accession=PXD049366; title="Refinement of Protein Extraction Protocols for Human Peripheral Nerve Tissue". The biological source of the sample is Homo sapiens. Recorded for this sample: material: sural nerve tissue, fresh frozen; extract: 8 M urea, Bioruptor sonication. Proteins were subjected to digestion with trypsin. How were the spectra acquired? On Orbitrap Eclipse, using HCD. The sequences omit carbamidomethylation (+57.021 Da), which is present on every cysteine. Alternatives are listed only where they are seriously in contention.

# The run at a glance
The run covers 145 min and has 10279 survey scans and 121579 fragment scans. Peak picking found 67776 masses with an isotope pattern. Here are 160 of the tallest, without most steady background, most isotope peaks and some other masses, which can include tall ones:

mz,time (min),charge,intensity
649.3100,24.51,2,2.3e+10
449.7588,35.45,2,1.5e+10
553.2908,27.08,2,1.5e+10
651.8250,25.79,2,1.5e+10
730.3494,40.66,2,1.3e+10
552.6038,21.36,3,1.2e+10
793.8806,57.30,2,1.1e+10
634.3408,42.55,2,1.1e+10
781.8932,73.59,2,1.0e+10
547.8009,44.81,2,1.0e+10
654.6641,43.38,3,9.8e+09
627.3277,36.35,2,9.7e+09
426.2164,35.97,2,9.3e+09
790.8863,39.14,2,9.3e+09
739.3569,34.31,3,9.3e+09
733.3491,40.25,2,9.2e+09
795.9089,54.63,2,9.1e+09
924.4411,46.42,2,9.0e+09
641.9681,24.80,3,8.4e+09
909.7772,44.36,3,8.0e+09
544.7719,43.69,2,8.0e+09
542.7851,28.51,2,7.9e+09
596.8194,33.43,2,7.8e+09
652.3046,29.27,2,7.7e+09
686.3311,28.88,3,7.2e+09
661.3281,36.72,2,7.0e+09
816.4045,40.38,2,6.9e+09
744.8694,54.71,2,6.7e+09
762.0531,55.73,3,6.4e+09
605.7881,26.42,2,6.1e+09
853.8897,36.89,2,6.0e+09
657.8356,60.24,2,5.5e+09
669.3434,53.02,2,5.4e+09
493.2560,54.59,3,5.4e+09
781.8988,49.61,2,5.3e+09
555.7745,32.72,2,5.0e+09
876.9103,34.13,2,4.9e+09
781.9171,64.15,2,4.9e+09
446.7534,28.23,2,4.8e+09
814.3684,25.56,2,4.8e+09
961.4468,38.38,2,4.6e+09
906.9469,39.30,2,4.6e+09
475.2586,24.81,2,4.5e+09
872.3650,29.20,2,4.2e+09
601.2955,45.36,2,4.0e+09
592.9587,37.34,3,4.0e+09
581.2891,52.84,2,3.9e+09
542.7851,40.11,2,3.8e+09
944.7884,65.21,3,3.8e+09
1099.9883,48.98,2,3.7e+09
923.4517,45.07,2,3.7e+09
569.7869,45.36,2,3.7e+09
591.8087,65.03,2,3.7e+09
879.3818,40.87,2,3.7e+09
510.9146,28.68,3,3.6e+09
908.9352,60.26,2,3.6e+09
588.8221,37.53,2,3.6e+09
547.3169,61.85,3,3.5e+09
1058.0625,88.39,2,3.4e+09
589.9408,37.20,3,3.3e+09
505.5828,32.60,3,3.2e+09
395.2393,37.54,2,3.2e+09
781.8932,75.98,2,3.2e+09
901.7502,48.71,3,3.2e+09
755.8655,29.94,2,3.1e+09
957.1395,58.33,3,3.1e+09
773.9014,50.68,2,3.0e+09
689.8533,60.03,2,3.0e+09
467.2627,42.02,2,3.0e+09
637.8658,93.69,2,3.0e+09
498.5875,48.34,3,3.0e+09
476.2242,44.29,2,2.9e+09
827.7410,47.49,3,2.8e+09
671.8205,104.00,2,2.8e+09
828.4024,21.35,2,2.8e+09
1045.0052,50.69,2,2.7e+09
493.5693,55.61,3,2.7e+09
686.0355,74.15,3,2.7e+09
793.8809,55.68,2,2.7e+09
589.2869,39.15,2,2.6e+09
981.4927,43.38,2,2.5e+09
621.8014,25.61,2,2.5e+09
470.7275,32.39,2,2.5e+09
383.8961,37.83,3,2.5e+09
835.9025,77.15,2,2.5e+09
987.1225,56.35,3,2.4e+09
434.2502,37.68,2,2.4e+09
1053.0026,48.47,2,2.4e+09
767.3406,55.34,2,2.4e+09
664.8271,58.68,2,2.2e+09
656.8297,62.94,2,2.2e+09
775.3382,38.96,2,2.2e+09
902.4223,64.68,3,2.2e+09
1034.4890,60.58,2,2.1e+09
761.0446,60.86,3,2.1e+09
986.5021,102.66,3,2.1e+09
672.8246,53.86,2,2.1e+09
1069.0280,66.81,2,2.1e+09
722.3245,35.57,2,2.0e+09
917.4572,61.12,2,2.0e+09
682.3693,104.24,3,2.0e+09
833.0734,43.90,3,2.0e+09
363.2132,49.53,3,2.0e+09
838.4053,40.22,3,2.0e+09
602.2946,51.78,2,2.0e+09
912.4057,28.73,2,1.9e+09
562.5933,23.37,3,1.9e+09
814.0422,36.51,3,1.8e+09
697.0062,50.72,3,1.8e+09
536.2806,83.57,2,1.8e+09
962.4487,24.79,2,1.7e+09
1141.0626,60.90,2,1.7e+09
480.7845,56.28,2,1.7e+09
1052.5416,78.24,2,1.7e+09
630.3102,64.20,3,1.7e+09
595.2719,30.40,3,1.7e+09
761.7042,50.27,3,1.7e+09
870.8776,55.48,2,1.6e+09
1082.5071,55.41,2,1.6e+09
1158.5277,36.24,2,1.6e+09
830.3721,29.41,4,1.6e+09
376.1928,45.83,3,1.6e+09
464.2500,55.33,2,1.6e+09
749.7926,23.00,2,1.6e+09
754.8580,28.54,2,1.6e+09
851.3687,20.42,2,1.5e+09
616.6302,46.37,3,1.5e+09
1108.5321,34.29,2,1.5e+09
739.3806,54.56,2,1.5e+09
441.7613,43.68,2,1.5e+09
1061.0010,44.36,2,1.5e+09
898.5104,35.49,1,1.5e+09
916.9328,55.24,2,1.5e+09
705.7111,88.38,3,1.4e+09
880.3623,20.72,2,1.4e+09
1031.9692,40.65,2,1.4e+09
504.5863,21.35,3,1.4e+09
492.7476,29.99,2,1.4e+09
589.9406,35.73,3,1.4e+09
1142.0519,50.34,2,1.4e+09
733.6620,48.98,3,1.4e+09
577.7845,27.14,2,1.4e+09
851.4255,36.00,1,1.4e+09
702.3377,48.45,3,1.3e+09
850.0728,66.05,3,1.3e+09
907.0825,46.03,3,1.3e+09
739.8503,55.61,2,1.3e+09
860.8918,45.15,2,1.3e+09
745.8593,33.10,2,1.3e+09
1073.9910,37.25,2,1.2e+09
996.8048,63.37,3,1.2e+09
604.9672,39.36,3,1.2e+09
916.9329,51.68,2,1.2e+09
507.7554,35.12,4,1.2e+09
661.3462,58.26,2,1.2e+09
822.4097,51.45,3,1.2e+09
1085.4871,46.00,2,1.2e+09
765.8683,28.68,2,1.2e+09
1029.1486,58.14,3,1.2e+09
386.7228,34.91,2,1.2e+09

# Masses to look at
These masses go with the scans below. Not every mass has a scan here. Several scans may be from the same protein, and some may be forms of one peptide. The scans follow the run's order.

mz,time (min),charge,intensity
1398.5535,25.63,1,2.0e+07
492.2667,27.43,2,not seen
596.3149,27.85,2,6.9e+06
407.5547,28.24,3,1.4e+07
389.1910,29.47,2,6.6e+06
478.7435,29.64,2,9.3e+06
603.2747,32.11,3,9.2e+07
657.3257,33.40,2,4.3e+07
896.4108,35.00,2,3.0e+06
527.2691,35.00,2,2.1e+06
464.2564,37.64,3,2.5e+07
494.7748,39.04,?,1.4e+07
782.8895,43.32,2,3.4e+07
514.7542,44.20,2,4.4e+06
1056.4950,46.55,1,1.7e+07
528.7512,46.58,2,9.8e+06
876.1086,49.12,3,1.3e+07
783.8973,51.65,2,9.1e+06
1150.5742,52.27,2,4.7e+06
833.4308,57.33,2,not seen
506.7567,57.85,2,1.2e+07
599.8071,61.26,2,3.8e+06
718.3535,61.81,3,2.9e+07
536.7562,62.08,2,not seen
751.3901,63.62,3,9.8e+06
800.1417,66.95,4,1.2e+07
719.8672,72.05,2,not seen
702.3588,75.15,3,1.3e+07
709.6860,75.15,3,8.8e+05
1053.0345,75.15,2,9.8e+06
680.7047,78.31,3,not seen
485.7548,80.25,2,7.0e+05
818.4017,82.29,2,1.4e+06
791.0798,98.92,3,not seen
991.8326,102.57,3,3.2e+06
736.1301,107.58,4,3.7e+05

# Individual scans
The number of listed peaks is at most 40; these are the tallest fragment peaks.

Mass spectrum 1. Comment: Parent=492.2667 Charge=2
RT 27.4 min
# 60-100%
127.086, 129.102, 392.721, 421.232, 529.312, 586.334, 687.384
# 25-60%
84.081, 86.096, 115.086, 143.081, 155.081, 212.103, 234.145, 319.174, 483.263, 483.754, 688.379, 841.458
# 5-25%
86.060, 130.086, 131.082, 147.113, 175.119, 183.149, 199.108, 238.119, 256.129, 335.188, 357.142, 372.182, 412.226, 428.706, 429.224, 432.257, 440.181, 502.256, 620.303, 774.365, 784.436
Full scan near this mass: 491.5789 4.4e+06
Ion assignments: 586.334 y6, 421.232 y9++, 687.384 y7, 529.312 y5, 392.721 y8++, 127.086 int. GP-CO, 155.081 int. GP, 115.086 a2, 841.458 y9, 319.174 y3, 483.754 prec-NH3++, 143.081 b2, 86.096 imm(L/I), 483.263 prec-H2O++, 784.436 y8, 412.226 y9-H2O++, 256.129 int. GPT, 175.119 y1, 335.188 y7-H2O++, 238.119 int. GPT-H2O, 199.108 int. PT, 432.257 y4
First choice: AAGPTGPIGSR
Chance of being right: 0.99
Protein: Collagen alpha-2(I) chain (COL1A2, P08123)

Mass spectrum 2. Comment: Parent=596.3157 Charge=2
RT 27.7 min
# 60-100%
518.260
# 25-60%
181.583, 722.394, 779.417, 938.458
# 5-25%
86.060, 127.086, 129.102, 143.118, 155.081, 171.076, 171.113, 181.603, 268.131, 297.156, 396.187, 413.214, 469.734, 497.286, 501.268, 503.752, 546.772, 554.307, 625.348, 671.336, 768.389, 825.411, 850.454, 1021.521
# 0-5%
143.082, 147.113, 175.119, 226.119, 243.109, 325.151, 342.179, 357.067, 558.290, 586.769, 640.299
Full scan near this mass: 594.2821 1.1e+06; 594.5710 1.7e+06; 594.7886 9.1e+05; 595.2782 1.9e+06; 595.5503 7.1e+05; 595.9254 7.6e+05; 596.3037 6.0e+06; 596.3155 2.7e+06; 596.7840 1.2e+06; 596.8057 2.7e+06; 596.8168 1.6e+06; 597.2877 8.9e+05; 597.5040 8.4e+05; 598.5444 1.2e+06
Ion assignments: 779.417 y9, 722.394 y8, 143.118 a2, 554.307 y6, 850.454 y10, 497.286 y5, 1021.521 y12, 396.187 b5-NH3, 171.113 b2, 625.348 y7, 413.214 b5, 297.156 int. AGPA, 325.151 b4-NH3, 226.119 int. AGP, 342.179 b4, 175.119 y1, 243.109 int. GNA
First choice: AVGNAGPAGPAGPR
Chance of being right: 0.99
Protein: Collagen alpha-2(I) chain (COL1A2, P08123)

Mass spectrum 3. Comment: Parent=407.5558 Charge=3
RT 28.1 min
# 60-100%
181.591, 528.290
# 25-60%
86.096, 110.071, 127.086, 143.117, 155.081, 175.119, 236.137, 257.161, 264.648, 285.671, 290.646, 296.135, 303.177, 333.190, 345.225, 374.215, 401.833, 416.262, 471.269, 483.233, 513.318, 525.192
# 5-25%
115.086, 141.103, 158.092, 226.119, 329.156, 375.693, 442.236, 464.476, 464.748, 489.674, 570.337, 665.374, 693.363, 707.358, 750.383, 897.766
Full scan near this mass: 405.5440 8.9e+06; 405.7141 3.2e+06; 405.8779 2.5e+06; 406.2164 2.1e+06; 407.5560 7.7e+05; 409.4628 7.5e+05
Ion assignments: 528.290 y6, 374.215 y4, 483.233 b5, 264.648 y6++, 236.137 y5++, 290.646 b6++, 471.269 y5, 175.119 y1, 303.177 y3, 86.096 imm(L/I), 329.156 b3, 750.383 b8, 665.374 a7, 693.363 b7, 226.119 int. GPA, 158.092 y1-NH3, 375.693 b8++
First choice: DGRPGPIGPAGAR
Chance of being right: 0.99
Protein: Collagen alpha-2(I) chain (COL1A2, P08123)

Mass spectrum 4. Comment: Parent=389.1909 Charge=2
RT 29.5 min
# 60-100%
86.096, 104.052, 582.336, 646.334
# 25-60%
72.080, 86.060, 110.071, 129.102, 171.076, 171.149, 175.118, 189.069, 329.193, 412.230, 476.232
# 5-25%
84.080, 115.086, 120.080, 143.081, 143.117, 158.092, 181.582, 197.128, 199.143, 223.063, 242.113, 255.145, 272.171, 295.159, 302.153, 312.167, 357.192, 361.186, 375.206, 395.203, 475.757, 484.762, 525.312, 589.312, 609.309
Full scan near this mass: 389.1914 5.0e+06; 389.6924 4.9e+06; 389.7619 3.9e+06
Ion assignments: 104.052 imm(M), 646.334 y6, 582.336 y6-CH4SO, 86.096 imm(L/I), 329.193 y3, 412.230 y4-CH4SO, 476.232 y4, 189.069 b2, 175.118 y1, 255.145 y2-NH3, 312.167 y3-NH3, 589.312 y5, 295.159 y5++, 525.312 y5-CH4SO, 272.171 y2, 302.153 b3, 158.092 y1-NH3, 357.192 prec-CH4SO++
First choice: MGLM[+15.9949]GPR
Chance of being right: 0.99
Protein: Collagen alpha-2(I) chain (COL1A2, P08123)

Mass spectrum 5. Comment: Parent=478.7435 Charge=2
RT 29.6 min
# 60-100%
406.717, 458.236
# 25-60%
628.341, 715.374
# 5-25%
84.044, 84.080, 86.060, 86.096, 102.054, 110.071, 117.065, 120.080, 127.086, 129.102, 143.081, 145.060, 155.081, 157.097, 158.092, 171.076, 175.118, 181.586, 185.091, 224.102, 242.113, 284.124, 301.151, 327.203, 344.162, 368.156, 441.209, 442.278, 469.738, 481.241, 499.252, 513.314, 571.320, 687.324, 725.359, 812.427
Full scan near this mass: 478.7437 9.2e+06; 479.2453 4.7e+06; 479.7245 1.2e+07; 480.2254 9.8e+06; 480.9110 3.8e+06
Ion assignments: 458.236 y4, 406.717 y8++, 715.374 y7, 628.341 y6, 175.118 y1, 441.209 y4-NH3, 469.738 prec-H2O++, 242.113 b3, 499.252 b6, 157.097 int. PS-CO, 155.081 int. GP, 571.320 y5, 86.096 imm(L/I), 185.091 int. PS, 224.102 b3-H2O, 127.086 int. GP-CO, 284.124 int. PGE, 481.241 b6-H2O, 812.427 y8, 84.044 imm(E-H2O), 102.054 imm(E), 368.156 b5-H2O, 117.065 a2, 158.092 y1-NH3, 145.060 b2
First choice: SGPSGLPGER
Chance of being right: 0.99
Protein: Collagen alpha-2(I) chain (COL1A2, P08123)

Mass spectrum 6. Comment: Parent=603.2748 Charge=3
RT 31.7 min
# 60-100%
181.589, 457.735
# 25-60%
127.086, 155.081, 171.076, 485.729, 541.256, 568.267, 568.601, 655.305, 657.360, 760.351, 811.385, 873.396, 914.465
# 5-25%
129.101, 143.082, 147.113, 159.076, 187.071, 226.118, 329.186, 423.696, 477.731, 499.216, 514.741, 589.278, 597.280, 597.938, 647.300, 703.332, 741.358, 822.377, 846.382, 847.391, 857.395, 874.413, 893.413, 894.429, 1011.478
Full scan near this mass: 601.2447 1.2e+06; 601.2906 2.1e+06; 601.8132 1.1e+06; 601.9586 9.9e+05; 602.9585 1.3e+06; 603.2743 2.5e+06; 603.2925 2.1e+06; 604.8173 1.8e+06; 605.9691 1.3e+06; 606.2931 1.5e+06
Ion assignments: 873.396 y9, 655.305 y14++, 811.385 y18++, 541.256 y18+++, 760.351 y8, 485.729 y10++, 703.332 y7, 187.071 b2, 159.076 a2, 226.118 int. AGP, 597.280 prec-H2O+++, 499.216 b6, 129.101 y1-H2O, 147.113 y1
First choice: GEPGSAGPQGPP[+15.9949]GPSGEEGK
Chance of being right: 0.30
Next best: something else 0.70
Protein: Collagen alpha-2(I) chain (COL1A2, P08123), if the peptide is right

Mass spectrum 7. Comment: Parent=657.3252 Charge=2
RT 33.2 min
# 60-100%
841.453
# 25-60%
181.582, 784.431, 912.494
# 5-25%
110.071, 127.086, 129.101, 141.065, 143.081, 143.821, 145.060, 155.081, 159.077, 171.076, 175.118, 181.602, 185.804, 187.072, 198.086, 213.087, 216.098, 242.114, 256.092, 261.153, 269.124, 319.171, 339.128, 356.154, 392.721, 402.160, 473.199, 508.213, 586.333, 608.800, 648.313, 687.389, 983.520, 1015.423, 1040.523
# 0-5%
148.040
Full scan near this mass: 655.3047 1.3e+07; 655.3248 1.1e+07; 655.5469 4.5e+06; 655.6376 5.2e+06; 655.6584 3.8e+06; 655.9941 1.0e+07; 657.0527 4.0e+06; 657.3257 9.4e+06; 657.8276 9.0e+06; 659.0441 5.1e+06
Relative to scan 1, the neutral mass is about 330.12 Da heavier. The peaks in common include that scan's y1, y3, y6, y7, y8, y8++ and y9. Moved by the same mass: that scan's b2 to 473.199 (b6 here).
Ion assignments: 841.453 y9, 784.431 y8, 912.494 y10, 586.333 y6, 216.098 int. SGA, 187.072 b2, 983.520 y11, 155.081 int. GP, 319.171 y3, 687.389 y7, 392.721 y8++, 145.060 int. SG, 198.086 int. SGA-H2O, 159.077 a2, 473.199 b6, 402.160 b5, 143.081 int. AA, 648.313 prec-H2O++, 256.092 b3-H2O, 127.086 int. GP-CO, 175.118 y1
First choice: GESGAAGPTGPIGSR
Chance of being right: 0.99
Protein: Collagen alpha-2(I) chain (COL1A2, P08123)

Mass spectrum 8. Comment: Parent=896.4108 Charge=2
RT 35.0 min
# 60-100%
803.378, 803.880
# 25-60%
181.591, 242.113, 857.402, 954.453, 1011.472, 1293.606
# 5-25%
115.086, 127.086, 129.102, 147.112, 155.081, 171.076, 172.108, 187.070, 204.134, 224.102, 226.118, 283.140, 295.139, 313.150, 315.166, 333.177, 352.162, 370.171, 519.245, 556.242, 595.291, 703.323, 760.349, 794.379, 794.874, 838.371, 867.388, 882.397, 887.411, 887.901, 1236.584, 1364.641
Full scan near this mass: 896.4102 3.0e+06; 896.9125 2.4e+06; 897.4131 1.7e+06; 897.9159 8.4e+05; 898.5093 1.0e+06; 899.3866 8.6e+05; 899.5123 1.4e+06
Ion assignments: 803.880 y18++ M+1, 803.378 y18++, 954.453 y10, 1011.472 y11, 857.402 y9, 242.113 int. PGS, 1293.606 y14, 155.081 int. PG, 1236.584 y13, 204.134 y2, 703.323 y7, 760.349 y8, 226.118 int. PQ, 127.086 int. PG-CO, 838.371 b10, 224.102 int. PGS-H2O, 315.166 y3-H2O, 887.901 prec-NH3++, 313.150 int. PGSA, 794.874 y18-NH3++, 556.242 b7, 887.411 prec-H2O++, 519.245 y5, 283.140 int. GPQ, 1364.641 y15, 333.177 y3, 187.070 b2, 129.102 y1-H2O, 147.112 y1, 794.379 y18-H2O++, 370.171 int. PGSAG
First choice: GEPGSAGPQGPPGPSGEEGK
Chance of being right: 0.99
Protein: Collagen alpha-2(I) chain (COL1A2, P08123)

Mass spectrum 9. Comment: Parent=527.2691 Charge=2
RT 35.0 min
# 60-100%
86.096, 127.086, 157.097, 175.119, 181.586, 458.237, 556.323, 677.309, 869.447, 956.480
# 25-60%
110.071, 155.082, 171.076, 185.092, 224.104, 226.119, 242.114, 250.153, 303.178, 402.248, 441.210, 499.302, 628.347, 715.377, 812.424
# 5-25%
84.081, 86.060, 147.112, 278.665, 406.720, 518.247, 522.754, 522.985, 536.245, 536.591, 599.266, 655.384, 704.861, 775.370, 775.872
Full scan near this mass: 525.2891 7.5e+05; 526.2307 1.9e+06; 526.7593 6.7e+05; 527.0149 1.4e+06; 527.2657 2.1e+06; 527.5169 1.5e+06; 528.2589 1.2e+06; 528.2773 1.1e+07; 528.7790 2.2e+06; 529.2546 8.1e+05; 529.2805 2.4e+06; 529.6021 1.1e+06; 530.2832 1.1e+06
Against scan 5, this peptide measures about 97.05 Da heavier. Recurring here: that scan's y1, y4, y6, y7, y8 and y8++. Shifted by that mass: that scan's b2 to 242.114 (b3 here).
Ion assignments: 458.237 y4, 956.480 y10, 869.447 y9, 86.096 imm(L/I), 157.097 a2, 127.086 int. GP-CO, 175.119 y1, 715.377 y7, 441.210 y4-NH3, 155.082 int. GP, 185.092 b2, 812.424 y8, 242.114 b3, 224.104 b3-H2O, 628.347 y6, 406.720 y8++
First choice: PSGPSGLPGER
Chance of being right: 0.99
Protein: Collagen alpha-2(I) chain (COL1A2, P08123)

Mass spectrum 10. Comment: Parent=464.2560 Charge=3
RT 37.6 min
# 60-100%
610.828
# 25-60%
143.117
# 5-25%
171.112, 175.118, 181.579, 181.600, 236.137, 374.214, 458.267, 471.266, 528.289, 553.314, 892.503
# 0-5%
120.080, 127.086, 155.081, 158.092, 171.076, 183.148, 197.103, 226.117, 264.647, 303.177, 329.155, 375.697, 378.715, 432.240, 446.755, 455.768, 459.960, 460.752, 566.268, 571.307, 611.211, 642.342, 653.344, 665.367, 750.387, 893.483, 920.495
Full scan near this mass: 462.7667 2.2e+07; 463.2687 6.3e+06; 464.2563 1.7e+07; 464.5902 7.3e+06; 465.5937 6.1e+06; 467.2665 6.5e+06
Against scan 3, the neutral mass is about 170.10 Da heavier. The peaks in common include scan 3's y1, y3, y4, y5, y5++, y6 and y6++. Shifted by that mass, divided by the ion's charge: that scan's b5 to 653.344 (b7 here), b6++ to 375.697 (b8++ here), b8 to 920.495 (b10 here), b8++ to 460.752 (b10++ here).
Ion assignments: 610.828 y13++, 143.117 a2, 553.314 y12++, 528.289 y6, 471.266 y5, 171.112 b2, 236.137 y5++, 892.503 y10, 374.214 y4, 175.118 y1, 264.647 y6++, 750.387 b8, 432.240 b9++, 446.755 y10++, 329.155 int. DGR, 155.081 int. PG, 653.344 b7, 920.495 b10, 375.697 b8++, 158.092 y1-NH3, 303.177 y3, 460.752 b10++, 127.086 int. PG-CO, 226.117 int. GPA
First choice: GIDGRPGPIGPAGAR
Chance of being right: 0.99
Protein: Collagen alpha-2(I) chain (COL1A2, P08123)

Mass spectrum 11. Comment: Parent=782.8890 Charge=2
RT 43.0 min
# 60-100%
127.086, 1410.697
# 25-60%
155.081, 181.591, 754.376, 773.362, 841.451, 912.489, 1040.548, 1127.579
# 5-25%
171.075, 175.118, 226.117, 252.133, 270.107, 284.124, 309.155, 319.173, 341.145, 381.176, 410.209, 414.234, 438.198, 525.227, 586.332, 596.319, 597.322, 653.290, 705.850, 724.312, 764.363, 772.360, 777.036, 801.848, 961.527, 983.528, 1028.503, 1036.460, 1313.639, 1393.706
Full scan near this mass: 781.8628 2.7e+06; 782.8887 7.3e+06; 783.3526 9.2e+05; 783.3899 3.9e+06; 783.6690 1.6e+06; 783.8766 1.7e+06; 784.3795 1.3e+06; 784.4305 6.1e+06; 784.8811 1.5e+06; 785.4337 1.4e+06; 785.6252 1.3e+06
Relative to scan 7, the neutral mass is about 251.13 Da heavier. Shared peaks include that scan's y1, y3, y6, y9, y10 and y11. Moved by the same mass: that scan's b2 to 438.198 (b5 here), b5 to 653.290 (b8 here).
Ion assignments: 127.086 a2, 1410.697 y16, 841.451 y9, 155.081 b2, 1127.579 y13, 912.489 y10, 1040.548 y12, 754.376 y17++, 1313.639 y15, 438.198 b5, 705.850 y16++, 175.118 y1, 319.173 y3, 284.124 int. PGE, 983.528 y11, 252.133 b3, 653.290 b8, 586.332 y6, 381.176 int. PPGE, 226.117 int. AGP, 309.155 b4, 525.227 b6, 1036.460 b13
First choice: GPPGESGAAGPTGPIGSR
Chance of being right: 0.99
Protein: Collagen alpha-2(I) chain (COL1A2, P08123)

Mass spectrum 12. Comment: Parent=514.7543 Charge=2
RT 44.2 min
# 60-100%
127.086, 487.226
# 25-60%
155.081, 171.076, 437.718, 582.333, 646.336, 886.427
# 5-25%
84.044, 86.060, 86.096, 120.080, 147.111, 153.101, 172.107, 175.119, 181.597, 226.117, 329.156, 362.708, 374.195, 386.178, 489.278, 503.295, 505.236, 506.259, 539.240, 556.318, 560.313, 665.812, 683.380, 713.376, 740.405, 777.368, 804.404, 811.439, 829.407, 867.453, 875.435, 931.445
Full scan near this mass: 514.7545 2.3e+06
Ion assignments: 127.086 a2, 155.081 b2, 437.718 y8++, 646.336 y6, 582.333 y6-CH4SO, 867.453 y9-CH4SO, 86.096 imm(L/I), 713.376 y7-CH4SO, 931.445 y9, 175.119 y1, 777.368 y7
First choice: PGPMGLM[+15.9949]GPR
Chance of being right: 0.80
Next best: PGPMGLMGP[+15.9949]R 0.15
Protein: Collagen alpha-2(I) chain (COL1A2, P08123)

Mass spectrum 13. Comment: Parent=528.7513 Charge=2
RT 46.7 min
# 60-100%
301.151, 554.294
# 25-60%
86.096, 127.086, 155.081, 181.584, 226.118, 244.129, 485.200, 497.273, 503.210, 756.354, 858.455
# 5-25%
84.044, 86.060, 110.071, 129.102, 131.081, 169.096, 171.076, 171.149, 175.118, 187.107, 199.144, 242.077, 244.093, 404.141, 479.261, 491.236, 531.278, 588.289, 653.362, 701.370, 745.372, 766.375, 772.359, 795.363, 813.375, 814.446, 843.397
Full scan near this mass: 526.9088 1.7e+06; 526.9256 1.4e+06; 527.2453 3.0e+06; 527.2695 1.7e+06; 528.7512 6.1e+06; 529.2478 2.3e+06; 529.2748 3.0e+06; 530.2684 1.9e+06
Ion assignments: 554.294 y7, 301.151 y4, 244.129 y3, 127.086 int. GP-CO, 503.210 b6, 155.081 int. GP, 485.200 b6-H2O, 226.118 y3-H2O, 756.354 b9, 497.273 y6, 653.362 y8, 187.107 int. SV, 813.375 b10, 404.141 b5, 169.096 int. PA, 242.077 b3-H2O, 795.363 b10-H2O
First choice: GSDGSVGPVGPAG
Chance of being right: 0.90
Protein: Collagen alpha-2(I) chain (COL1A2, P08123)

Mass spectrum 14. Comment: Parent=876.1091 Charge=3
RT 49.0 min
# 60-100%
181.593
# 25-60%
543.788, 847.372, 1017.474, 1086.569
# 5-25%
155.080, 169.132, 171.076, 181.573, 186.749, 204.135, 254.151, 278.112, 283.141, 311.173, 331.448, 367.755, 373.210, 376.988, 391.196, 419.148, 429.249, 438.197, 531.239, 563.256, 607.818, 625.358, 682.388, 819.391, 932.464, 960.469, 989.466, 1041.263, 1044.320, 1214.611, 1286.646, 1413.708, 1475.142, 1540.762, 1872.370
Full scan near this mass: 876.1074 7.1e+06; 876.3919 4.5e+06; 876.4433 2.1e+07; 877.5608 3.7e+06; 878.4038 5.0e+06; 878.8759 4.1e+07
Ion assignments: 1086.569 y12, 543.788 y12++, 1017.474 b10, 847.372 b8, 932.464 a9, 429.249 y5, 1214.611 y14, 1540.762 b17, 960.469 b9, 1413.708 y17, 682.388 y8, 607.818 y14++, 563.256 b5, 625.358 y7, 171.076 int. P[+15.9949]G, 254.151 int. GPV, 283.141 int. GPAG, 311.173 int. GPVG, 204.135 y2, 155.080 int. GP
First choice: GERGYP[+15.9949]GNIGPVGAAGAP[+15.9949]GPHGPVGPAGK
Chance of being right: 0.35
Next best: something else 0.65
Protein: Collagen alpha-2(I) chain (COL1A2, P08123), if the peptide is right

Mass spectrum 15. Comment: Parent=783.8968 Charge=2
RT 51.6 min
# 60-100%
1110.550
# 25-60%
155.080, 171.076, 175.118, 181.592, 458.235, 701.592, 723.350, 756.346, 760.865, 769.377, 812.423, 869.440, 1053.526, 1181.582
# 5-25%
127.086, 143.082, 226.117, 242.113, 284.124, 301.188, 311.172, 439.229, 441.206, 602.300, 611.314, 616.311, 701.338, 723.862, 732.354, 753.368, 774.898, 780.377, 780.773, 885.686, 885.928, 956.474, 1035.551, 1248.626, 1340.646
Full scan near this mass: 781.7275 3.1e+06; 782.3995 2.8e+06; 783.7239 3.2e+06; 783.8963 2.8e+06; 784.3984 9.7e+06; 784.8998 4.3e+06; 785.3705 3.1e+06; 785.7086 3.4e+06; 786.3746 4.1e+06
Compared with scan 9, the neutral mass is about 513.26 Da heavier. The peaks in common include that scan's y1, y4, y8, y9 and y10.
Ion assignments: 1110.550 y12, 1053.526 y11, 458.235 y4, 812.423 y8, 1181.582 y13, 175.118 y1, 155.080 int. GP, 869.440 y9, 127.086 int. GP-CO, 226.117 int. AGP, 441.206 y4-NH3, 774.898 prec-H2O++, 284.124 int. PGE, 611.314 b8, 956.474 y10, 242.113 int. GPS, 439.229 b6-H2O
First choice: GAVGTAGPSGPSGLPGER
Chance of being right: 0.90
Protein: Collagen alpha-2(I) chain (COL1A2, P08123)

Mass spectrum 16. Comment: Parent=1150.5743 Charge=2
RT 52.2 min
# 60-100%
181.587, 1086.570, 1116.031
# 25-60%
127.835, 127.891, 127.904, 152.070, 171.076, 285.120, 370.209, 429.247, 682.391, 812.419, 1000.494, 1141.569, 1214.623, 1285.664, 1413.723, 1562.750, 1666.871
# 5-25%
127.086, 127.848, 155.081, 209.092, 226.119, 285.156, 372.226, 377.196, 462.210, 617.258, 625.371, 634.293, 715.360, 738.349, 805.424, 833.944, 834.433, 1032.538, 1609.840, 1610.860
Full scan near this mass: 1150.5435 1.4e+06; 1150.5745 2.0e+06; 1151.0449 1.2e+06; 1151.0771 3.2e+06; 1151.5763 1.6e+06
Ion assignments: no assignments
First choice: unidentified

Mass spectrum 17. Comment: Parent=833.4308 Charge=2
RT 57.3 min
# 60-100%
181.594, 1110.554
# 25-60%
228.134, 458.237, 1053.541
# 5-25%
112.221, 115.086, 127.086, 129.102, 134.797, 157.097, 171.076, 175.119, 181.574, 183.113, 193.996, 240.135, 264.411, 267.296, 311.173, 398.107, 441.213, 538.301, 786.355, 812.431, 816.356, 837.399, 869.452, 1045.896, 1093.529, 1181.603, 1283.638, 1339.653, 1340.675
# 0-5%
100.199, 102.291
Against scan 15, the neutral mass is about 99.07 Da heavier. Shared peaks include that scan's y1, y4, y8, y9, y11, y12 and y13.
Ion assignments: 1110.554 y12, 458.237 y4, 1053.541 y11, 228.134 b3, 1181.603 y13, 157.097 b2, 869.452 y9, 1339.653 y15, 175.119 y1, 1093.529 y12-NH3, 441.213 y4-NH3, 812.431 y8, 538.301 b7-H2O, 129.102 a2
First choice: VGAVGTAGPSGPSGLPGER
Chance of being right: 0.99
Protein: Collagen alpha-2(I) chain (COL1A2, P08123)

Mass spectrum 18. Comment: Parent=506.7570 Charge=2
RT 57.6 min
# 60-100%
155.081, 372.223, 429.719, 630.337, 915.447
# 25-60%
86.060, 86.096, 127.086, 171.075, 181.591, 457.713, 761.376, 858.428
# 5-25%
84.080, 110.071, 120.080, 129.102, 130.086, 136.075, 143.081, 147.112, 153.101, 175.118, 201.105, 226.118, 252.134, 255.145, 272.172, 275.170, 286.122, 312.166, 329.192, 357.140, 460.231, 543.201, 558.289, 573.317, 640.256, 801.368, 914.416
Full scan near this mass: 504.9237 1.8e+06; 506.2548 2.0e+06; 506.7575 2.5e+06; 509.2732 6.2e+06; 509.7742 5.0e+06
Compared with scan 4, this peptide measures about 235.13 Da heavier. Recurring here: that scan's y1, y2 and y3.
Ion assignments: 630.337 y6, 915.447 y9, 429.719 y8++, 155.081 b2, 761.376 y7, 127.086 a2, 858.428 y8, 86.096 imm(L/I), 312.166 y3-NH3, 460.231 y4, 329.192 y3, 255.145 y2-NH3, 573.317 y5, 175.118 y1, 286.122 int. GPM, 252.134 b3, 272.172 y2
First choice: PGPMGLMGPR
Chance of being right: 0.99
Protein: Collagen alpha-2(I) chain (COL1A2, P08123)

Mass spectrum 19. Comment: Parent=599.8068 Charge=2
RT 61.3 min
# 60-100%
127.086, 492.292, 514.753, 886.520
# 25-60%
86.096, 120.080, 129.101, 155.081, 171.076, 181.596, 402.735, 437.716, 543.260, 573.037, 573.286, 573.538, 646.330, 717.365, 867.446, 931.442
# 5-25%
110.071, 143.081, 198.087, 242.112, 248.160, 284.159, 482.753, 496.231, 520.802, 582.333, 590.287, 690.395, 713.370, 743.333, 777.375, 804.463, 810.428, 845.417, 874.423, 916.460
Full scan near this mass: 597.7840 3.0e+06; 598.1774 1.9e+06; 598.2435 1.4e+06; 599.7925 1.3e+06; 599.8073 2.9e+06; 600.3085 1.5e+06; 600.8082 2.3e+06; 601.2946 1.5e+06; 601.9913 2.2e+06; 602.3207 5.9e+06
Ion assignments: 514.753 y10++, 437.716 y8++, 867.446 y9-CH4SO, 543.260 y11++, 86.096 imm(L/I), 931.442 y9, 646.330 y6, 810.428 y8-CH4SO, 713.370 y7-CH4SO, 482.753 y10-CH4SO++, 874.423 y8, 582.333 y6-CH4SO, 777.375 y7
First choice: LGPGPMGLM[+15.9949]GPR
Chance of being right: 0.85
Next best: LGPGPMGLMGP[+15.9949]R 0.15
Protein: Collagen alpha-2(I) chain (COL1A2, P08123)

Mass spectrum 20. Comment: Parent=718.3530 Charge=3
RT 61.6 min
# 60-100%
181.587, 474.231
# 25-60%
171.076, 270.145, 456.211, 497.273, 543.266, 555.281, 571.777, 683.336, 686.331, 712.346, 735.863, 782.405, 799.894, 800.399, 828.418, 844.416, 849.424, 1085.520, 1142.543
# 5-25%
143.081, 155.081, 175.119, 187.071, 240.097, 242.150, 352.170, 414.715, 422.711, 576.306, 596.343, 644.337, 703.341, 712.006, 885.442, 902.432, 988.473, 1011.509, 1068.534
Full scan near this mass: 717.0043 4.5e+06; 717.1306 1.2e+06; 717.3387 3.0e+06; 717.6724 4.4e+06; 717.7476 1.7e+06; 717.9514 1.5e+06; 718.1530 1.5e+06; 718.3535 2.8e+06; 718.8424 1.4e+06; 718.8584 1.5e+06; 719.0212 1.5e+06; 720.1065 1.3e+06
Ion assignments: 474.231 y4, 171.076 int. P[+15.9949]G, 686.331 y15++, 782.405 b9, 1085.520 y11, 543.266 y11++, 555.281 b6, 456.211 b5, 712.346 prec-H2O+++, 828.418 y8, 571.777 y12++, 800.399 y18++ M+1, 735.863 y16++, 799.894 y18++, 683.336 b8, 270.145 int. P[+15.9949]GV, 1142.543 y12, 849.424 y19++, 497.273 int. P[+15.9949]GVVGA, 1068.534 b13, 644.337 y6, 885.442 y9, 175.119 y1, 155.081 int. GP, 1011.509 b12, 143.081 int. P[+15.9949]G-CO, 187.071 b2, 414.715 y8++
First choice: GEP[+15.9949]GVVGAVGTAGP[+15.9949]SGPSGLP[+15.9949]GER
Chance of being right: 0.40
Next best: GEP[+15.9949]GVVGAVGTAGPSGP[+15.9949]SGLP[+15.9949]GER 0.30; something else 0.30
Protein: Collagen alpha-2(I) chain (COL1A2, P08123), if the peptide is right

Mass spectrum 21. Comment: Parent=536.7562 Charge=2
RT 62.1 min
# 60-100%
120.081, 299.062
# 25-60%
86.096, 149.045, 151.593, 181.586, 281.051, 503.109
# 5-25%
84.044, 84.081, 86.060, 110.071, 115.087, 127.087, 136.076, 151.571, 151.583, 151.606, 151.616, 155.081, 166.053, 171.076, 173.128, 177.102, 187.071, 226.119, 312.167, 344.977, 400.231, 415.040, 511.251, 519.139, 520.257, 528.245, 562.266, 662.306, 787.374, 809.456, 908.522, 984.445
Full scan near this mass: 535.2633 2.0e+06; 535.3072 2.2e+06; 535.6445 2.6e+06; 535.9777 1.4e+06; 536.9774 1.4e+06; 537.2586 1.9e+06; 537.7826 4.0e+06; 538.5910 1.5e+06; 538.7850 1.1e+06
Ion assignments: 120.081 imm(F), 562.266 y6, 84.044 imm(E-H2O), 787.374 y9, 187.071 b2, 511.251 b6, 528.245 prec-NH3++
First choice: GEVGPAGPNGFA
Chance of being right: 0.50
Next best: something else 0.50
Protein: Collagen alpha-2(I) chain (COL1A2, P08123), if the peptide is right

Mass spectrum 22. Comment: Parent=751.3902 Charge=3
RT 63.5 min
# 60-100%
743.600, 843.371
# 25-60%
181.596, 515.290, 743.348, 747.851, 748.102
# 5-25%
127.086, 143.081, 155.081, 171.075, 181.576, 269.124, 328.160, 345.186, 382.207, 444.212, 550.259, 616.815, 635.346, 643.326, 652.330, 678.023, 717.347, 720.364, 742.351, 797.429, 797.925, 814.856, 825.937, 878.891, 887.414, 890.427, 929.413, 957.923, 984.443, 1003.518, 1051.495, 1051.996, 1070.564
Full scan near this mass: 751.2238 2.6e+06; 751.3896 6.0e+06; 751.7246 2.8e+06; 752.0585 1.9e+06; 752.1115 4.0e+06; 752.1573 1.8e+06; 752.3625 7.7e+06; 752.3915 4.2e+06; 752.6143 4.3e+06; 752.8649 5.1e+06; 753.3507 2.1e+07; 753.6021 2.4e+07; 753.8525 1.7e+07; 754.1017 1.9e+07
Ion assignments: 825.937 y20++, 1070.564 y12, 797.925 y19++ M+1, 797.429 y19++, 635.346 y15++
First choice: GYPGNIGPVGAAGAPGPHGPVGPAGK
Chance of being right: 0.60
Next best: something else 0.40
Protein: Collagen alpha-2(I) chain (COL1A2, P08123), if the peptide is right

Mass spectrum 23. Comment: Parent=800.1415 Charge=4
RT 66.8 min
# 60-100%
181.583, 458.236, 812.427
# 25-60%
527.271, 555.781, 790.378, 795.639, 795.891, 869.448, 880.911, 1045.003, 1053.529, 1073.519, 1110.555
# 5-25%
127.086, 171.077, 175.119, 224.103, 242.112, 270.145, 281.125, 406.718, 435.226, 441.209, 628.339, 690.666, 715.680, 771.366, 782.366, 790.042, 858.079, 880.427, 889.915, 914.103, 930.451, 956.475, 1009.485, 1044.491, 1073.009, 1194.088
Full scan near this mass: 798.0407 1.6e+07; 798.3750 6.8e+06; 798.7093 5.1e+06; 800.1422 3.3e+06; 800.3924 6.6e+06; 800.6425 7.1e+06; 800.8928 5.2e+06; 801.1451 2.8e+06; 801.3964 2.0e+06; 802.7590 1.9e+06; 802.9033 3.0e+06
Ion assignments: 812.427 y8, 458.236 y4, 795.891 prec-NH3++++, 527.271 y11++, 795.639 prec-H2O++++, 1073.519 b25++ M+1, 1053.529 y11, 869.448 y9, 1110.555 y12, 555.781 y12++, 406.718 y8++, 956.475 y10, 1073.009 b25++, 127.086 a2, 281.125 b4-H2O, 224.103 b3-H2O, 242.112 b3, 175.119 y1, 441.209 y4-NH3, 270.145 int. P[+15.9949]GV, 435.226 y9++, 171.077 int. P[+15.9949]G, 880.427 b20++, 628.339 y6, 1044.491 b24++
First choice: GPSGPP[+15.9949]GPDGNKGEP[+15.9949]GVVGAVGTAGPSGPSGLPGER
Chance of being right: 0.30
Next best: something else 0.70
Protein: Collagen alpha-2(I) chain (COL1A2, P08123), if the peptide is right

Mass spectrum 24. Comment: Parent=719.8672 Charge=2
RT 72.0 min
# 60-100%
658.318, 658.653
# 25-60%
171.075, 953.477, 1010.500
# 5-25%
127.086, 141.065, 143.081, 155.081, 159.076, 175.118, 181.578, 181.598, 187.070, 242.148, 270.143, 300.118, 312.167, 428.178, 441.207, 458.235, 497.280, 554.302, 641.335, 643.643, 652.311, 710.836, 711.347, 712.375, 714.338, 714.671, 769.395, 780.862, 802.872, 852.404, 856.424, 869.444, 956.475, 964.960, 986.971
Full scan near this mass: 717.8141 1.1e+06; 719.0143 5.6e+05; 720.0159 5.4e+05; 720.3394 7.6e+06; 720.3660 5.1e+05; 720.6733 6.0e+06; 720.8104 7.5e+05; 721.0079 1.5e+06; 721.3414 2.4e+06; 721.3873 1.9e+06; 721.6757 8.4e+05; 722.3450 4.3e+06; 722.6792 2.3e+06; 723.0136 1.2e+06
Relative to scan 15, this peptide measures about 128.06 Da lighter. Recurring here: scan 15's y1, y4, y9 and y10.
Ion assignments: 175.118 y1, 852.404 y9-NH3, 458.235 y4, 554.302 y5-NH3, 441.207 y4-NH3, 956.475 y10, 869.444 y9, 711.347 prec-NH3++
First choice: VGTAGPSGPSGLPGER
Chance of being right: 0.80
Next best: something else 0.20
Protein: Collagen alpha-2(I) chain (COL1A2, P08123), if the peptide is right

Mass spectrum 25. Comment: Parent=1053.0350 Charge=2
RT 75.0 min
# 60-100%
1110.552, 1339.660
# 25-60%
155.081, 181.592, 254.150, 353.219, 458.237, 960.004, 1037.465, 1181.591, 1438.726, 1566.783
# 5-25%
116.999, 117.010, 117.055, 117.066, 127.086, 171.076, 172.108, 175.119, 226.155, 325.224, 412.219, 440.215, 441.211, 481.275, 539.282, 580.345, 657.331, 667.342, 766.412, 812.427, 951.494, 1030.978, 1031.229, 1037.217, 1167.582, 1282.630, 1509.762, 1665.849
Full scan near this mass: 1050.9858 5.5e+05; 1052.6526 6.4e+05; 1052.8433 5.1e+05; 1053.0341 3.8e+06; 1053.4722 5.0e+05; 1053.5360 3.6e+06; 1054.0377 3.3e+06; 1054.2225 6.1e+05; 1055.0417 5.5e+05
Compared with scan 17, this peptide measures about 439.21 Da heavier. The peaks in common include scan 17's y1, y4, y8, y12, y13 and y15. Shifted by that mass: scan 17's b3 to 667.342 (b8 here).
Ion assignments: 1339.660 y15, 1110.552 y12, 254.150 int. PGV, 458.237 y4, 1566.783 y18, 155.081 int. PG, 960.004 y22++, 1438.726 y16, 1181.591 y13, 353.219 int. PGVV, 441.211 y4-NH3, 1665.849 y19, 1282.630 y14, 175.119 y1, 440.215 b5, 481.275 int. PGVVGA, 667.342 b8, 766.412 b9, 539.282 b6, 1509.762 y17, 127.086 int. PG-CO, 812.427 y8, 412.219 a5, 951.494 y22-NH3++
First choice: GEPGVVGAVGTAGPSGPSGLPGER
Chance of being right: 0.99
Protein: Collagen alpha-2(I) chain (COL1A2, P08123)

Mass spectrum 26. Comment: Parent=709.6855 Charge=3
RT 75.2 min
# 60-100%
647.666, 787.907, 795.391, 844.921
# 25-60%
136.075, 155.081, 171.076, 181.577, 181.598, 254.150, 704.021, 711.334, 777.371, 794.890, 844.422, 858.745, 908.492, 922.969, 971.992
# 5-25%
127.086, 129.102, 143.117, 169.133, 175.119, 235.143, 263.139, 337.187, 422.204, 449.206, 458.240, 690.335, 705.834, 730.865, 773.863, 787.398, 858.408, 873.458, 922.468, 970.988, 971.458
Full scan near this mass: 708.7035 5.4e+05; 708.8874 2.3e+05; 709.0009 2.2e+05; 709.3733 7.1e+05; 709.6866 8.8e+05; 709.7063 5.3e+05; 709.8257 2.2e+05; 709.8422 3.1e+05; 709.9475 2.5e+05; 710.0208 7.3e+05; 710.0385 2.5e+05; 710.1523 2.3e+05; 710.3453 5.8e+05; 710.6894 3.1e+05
Ion assignments: 647.666 y22+++, 844.921 y19++ M+1, 795.391 y18++ M+1, 844.422 y19++, 794.890 y18++, 704.021 prec-NH3+++, 922.969 y21++ M+1, 175.119 y1, 422.204 b5-H2O, 970.988 y22++, 922.468 y21++, 730.865 y16++
First choice: GEPGVVGAVGTAGPSGPSGLPGER and a sodium ion in place of a proton (+21.982 Da), position not fixed by the fragments
Chance of being right: 0.40
Next best: something else 0.60
Protein: Collagen alpha-2(I) chain (COL1A2, P08123), if the peptide is right

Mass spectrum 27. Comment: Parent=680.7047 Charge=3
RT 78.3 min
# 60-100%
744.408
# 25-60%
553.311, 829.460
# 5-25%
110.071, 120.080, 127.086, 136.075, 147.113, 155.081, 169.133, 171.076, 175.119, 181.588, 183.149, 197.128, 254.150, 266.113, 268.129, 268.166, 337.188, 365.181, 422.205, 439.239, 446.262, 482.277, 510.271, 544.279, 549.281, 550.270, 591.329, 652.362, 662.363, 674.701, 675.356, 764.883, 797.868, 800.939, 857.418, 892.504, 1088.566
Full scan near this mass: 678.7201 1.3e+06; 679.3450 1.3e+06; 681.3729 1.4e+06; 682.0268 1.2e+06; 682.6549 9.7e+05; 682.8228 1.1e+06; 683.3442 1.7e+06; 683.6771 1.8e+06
Compared with scan 10, the neutral mass is about 649.35 Da heavier. Recurring here: that scan's y1, y10 and y12++.
Ion assignments: 744.408 y16++, 553.311 y12++, 829.460 y18++, 422.205 b5-H2O, 155.081 int. GP, 169.133 int. PV-CO, 892.504 y10, 800.939 y17++, 127.086 int. GP-CO, 266.113 b3-H2O, 365.181 b4-H2O, 254.150 int. GPV, 674.701 prec-H2O+++, 268.166 int. GLP, 175.119 y1, 197.128 int. PV
First choice: EGPVGLPGIDGRPGPIGPAGAR
Chance of being right: 0.90
Protein: Collagen alpha-2(I) chain (COL1A2, P08123)

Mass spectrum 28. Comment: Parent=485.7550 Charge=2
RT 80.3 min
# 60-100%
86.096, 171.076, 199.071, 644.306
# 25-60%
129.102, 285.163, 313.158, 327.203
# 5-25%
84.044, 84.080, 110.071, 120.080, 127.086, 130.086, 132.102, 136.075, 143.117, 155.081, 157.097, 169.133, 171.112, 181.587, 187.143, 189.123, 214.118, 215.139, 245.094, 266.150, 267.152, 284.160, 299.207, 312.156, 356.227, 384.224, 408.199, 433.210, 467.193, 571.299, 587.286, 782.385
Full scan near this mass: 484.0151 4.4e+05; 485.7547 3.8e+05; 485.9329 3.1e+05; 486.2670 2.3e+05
Ion assignments: 86.096 imm(L/I), 644.306 y7, 129.102 a2, 327.203 b4, 587.286 y6, 214.118 b3, 299.207 a4, 189.123 y2, 157.097 b2, 433.210 y4, 171.112 y2-H2O, 782.385 b9, 132.102 y1, 356.227 a5, 384.224 b5
First choice: GVGLGPGPM[+15.9949]GL
Chance of being right: 0.45
Next best: GVGLGP[+15.9949]GPMGL 0.30; GVGLGPGP[+15.9949]MGL 0.20
Protein: Collagen alpha-2(I) chain (COL1A2, P08123)

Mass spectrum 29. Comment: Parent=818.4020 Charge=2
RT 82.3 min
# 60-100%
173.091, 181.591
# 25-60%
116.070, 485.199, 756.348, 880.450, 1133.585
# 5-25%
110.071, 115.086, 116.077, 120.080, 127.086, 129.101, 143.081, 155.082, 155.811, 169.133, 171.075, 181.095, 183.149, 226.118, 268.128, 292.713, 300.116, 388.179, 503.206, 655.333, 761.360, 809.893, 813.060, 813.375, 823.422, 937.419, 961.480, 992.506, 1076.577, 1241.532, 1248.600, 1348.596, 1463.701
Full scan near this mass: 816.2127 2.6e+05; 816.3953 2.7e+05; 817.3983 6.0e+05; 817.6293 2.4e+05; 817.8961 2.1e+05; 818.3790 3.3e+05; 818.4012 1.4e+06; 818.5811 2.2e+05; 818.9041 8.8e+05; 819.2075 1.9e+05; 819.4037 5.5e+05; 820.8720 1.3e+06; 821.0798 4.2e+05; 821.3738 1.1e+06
Compared with scan 13, this peptide measures about 579.30 Da heavier. The peaks in common include that scan's b6, b9 and b10. Shifted by that mass: scan 13's y3 to 823.422 (y10 here), y4 to 880.450 (y11 here), y6 to 1076.577 (y13 here), y7 to 1133.585 (y14 here).
Ion assignments: 173.091 y2, 116.070 y1, 880.450 y11, 1133.585 y14, 756.348 b9, 485.199 b6-H2O, 1463.701 b18, 503.206 b6, 226.118 y3-H2O, 809.893 prec-NH3++, 1076.577 y13, 155.082 y2-H2O, 1248.600 b15, 655.333 y8, 823.422 y10, 388.179 y5, 813.375 b10
First choice: GSDGSVGPVGPAGPIGSAGP
Chance of being right: 0.90
Protein: Collagen alpha-2(I) chain (COL1A2, P08123)

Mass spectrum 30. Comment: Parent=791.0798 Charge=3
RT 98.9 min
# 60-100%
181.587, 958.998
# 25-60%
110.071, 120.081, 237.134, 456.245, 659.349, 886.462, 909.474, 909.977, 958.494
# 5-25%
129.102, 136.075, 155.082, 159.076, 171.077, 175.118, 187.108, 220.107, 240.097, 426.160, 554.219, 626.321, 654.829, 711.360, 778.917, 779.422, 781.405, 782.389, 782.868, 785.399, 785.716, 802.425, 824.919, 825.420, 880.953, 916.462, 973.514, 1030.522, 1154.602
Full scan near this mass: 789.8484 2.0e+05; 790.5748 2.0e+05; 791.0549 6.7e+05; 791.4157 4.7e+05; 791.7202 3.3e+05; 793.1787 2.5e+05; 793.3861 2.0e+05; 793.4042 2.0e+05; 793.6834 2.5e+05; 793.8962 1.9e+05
Ion assignments: 958.998 y22++ M+1, 958.494 y22++, 909.977 y21++, 886.462 y10, 456.245 b5, 654.829 y15++, 785.399 prec-NH3+++, 129.102 y1-H2O, 626.321 y14++, 781.405 y18++, 825.420 y19++ M+1, 824.919 y19++, 159.076 a2
First choice: GEVGLPGLSGPVGPPGNPGAN[+0.9840]GLTGAK
Chance of being right: 0.75
Next best: something else 0.25
Protein: Collagen alpha-2(I) chain (COL1A2, P08123), if the peptide is right

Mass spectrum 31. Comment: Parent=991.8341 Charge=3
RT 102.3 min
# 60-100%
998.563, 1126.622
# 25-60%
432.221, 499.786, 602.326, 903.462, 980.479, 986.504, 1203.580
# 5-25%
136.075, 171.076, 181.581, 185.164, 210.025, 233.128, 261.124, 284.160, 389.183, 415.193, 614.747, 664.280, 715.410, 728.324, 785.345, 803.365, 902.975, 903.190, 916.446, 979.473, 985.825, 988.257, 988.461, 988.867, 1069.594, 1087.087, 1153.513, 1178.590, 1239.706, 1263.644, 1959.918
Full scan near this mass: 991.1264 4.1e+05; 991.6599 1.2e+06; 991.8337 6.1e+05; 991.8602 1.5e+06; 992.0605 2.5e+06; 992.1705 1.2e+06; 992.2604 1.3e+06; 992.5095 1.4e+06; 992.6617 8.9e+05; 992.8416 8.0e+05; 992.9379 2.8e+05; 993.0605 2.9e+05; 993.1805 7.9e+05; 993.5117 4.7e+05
Ion assignments: 998.563 y10, 1126.622 y12, 432.221 y4, 602.326 y6, 499.786 y10++, 1239.706 y13, 715.410 y7, 1153.513 b14, 171.076 int. P[+15.9949]G, 785.345 b10, 728.324 b9, 1069.594 y11, 284.160 int. P[+15.9949]GI, 985.825 prec-H2O+++, 415.193 y4-NH3
First choice: GPSGEAGTAGPP[+15.9949]GTP[+15.9949]GP[+15.9949]QGLLGAP[+15.9949]GILGLP[+15.9949]GSR
Chance of being right: 0.35
Next best: something else 0.65
Protein: Collagen alpha-2(I) chain (COL1A2, P08123), if the peptide is right

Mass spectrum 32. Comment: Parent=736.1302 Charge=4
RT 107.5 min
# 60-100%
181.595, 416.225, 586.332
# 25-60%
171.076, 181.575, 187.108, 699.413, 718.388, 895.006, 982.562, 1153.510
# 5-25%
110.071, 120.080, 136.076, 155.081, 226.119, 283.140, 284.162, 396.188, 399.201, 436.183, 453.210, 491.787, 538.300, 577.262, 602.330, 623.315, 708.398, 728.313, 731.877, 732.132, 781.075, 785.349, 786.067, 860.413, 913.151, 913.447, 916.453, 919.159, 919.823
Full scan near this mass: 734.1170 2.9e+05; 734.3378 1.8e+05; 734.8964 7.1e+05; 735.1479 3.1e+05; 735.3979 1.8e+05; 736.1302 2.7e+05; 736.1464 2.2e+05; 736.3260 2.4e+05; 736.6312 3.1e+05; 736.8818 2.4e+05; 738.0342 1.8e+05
Ion assignments: 586.332 y6, 416.225 y4, 982.562 y10, 699.413 y7, 1153.510 b14, 171.076 int. P[+15.9949]G, 895.006 y19++, 731.877 prec-NH3++++, 785.349 b10, 491.787 y10++, 283.140 int. GPQ, 453.210 int. P[+15.9949]GPQG, 396.188 int. P[+15.9949]GPQ, 732.132 prec-NH3++++ M+1, 226.119 int. PQ, 728.313 b9, 399.201 y4-NH3, 155.081 b2, 284.162 int. P[+15.9949]GI
First choice: GPSGEAGTAGPP[+15.9949]GTP[+15.9949]GPQGLLGAP[+15.9949]GILGLPGSR
Chance of being right: 0.35
Next best: something else 0.65
Protein: Collagen alpha-2(I) chain (COL1A2, P08123), if the peptide is right

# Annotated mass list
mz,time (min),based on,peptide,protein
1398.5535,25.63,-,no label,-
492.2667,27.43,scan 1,AAGPTGPIGSR,COL1A2
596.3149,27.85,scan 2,AVGNAGPAGPAGPR,COL1A2
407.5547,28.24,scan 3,DGRPGPIGPAGAR,COL1A2
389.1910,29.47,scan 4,MGLM[+15.9949]GPR,COL1A2
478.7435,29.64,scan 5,SGPSGLPGER,COL1A2
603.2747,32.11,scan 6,GEPGSAGPQGPP[+15.9949]GPSGEEGK (only a guess),"COL1A2, if the peptide is right"
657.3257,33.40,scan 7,GESGAAGPTGPIGSR,COL1A2
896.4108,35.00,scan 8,GEPGSAGPQGPPGPSGEEGK,COL1A2
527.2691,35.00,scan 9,PSGPSGLPGER,COL1A2
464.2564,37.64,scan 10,GIDGRPGPIGPAGAR,COL1A2
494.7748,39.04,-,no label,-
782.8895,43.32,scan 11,GPPGESGAAGPTGPIGSR,COL1A2
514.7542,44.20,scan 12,PGPMGLM[+15.9949]GPR (site uncertain),COL1A2
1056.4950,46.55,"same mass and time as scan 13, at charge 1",GSDGSVGPVGPAG,COL1A2
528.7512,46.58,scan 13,GSDGSVGPVGPAG,COL1A2
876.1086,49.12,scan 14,GERGYP[+15.9949]GNIGPVGAAGAP[+15.9949]GPHGPVGPAGK (only a guess),"COL1A2, if the peptide is right"
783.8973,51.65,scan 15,GAVGTAGPSGPSGLPGER,COL1A2
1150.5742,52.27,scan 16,no label,-
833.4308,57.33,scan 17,VGAVGTAGPSGPSGLPGER,COL1A2
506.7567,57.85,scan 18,PGPMGLMGPR,COL1A2
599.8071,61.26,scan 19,LGPGPMGLM[+15.9949]GPR (site uncertain),COL1A2
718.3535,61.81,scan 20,GEP[+15.9949]GVVGAVGTAGP[+15.9949]SGPSGLP[+15.9949]GER (only a guess),"COL1A2, if the peptide is right"
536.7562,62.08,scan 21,GEVGPAGPNGFA (only a guess),"COL1A2, if the peptide is right"
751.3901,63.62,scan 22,GYPGNIGPVGAAGAPGPHGPVGPAGK (uncertain),"COL1A2, if the peptide is right"
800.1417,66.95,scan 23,GPSGPP[+15.9949]GPDGNKGEP[+15.9949]GVVGAVGTAGPSGPSGLPGER (only a guess),"COL1A2, if the peptide is right"
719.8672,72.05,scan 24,VGTAGPSGPSGLPGER (uncertain),"COL1A2, if the peptide is right"
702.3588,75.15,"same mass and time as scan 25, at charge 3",GEPGVVGAVGTAGPSGPSGLPGER,COL1A2
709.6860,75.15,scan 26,GEPGVVGAVGTAGPSGPSGLPGER + a sodium ion in place of a proton (+21.982 Da) (site open) (only a guess),"COL1A2, if the peptide is right"
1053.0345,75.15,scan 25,GEPGVVGAVGTAGPSGPSGLPGER,COL1A2
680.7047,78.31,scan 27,EGPVGLPGIDGRPGPIGPAGAR,COL1A2
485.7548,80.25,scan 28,GVGLGPGPM[+15.9949]GL (site uncertain),COL1A2
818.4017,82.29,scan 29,GSDGSVGPVGPAGPIGSAGP,COL1A2
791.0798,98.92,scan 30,GEVGLPGLSGPVGPPGNPGAN[+0.9840]GLTGAK (uncertain),"COL1A2, if the peptide is right"
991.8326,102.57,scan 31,GPSGEAGTAGPP[+15.9949]GTP[+15.9949]GP[+15.9949]QGLLGAP[+15.9949]GILGLP[+15.9949]GSR (only a guess),"COL1A2, if the peptide is right"
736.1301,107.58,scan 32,GPSGEAGTAGPP[+15.9949]GTP[+15.9949]GPQGLLGAP[+15.9949]GILGLPGSR (only a guess),"COL1A2, if the peptide is right"

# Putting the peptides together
- Scans 1, 2, 3, 4, 5, 7, 8, 9, 10, 11, 12, 13, 15, 17, 18, 19, 25, 27, 28 and 29: 19 peptides of Collagen alpha-2(I) chain (COL1A2, P08123). These scans cover residues 85-99, 235-254, 269-282, 361-380, 465-486, 592-609 and 622-645 of its 1366 residues. Scans 6, 14, 20, 21, 22, 23, 24, 26, 30, 31 and 32 may belong here too.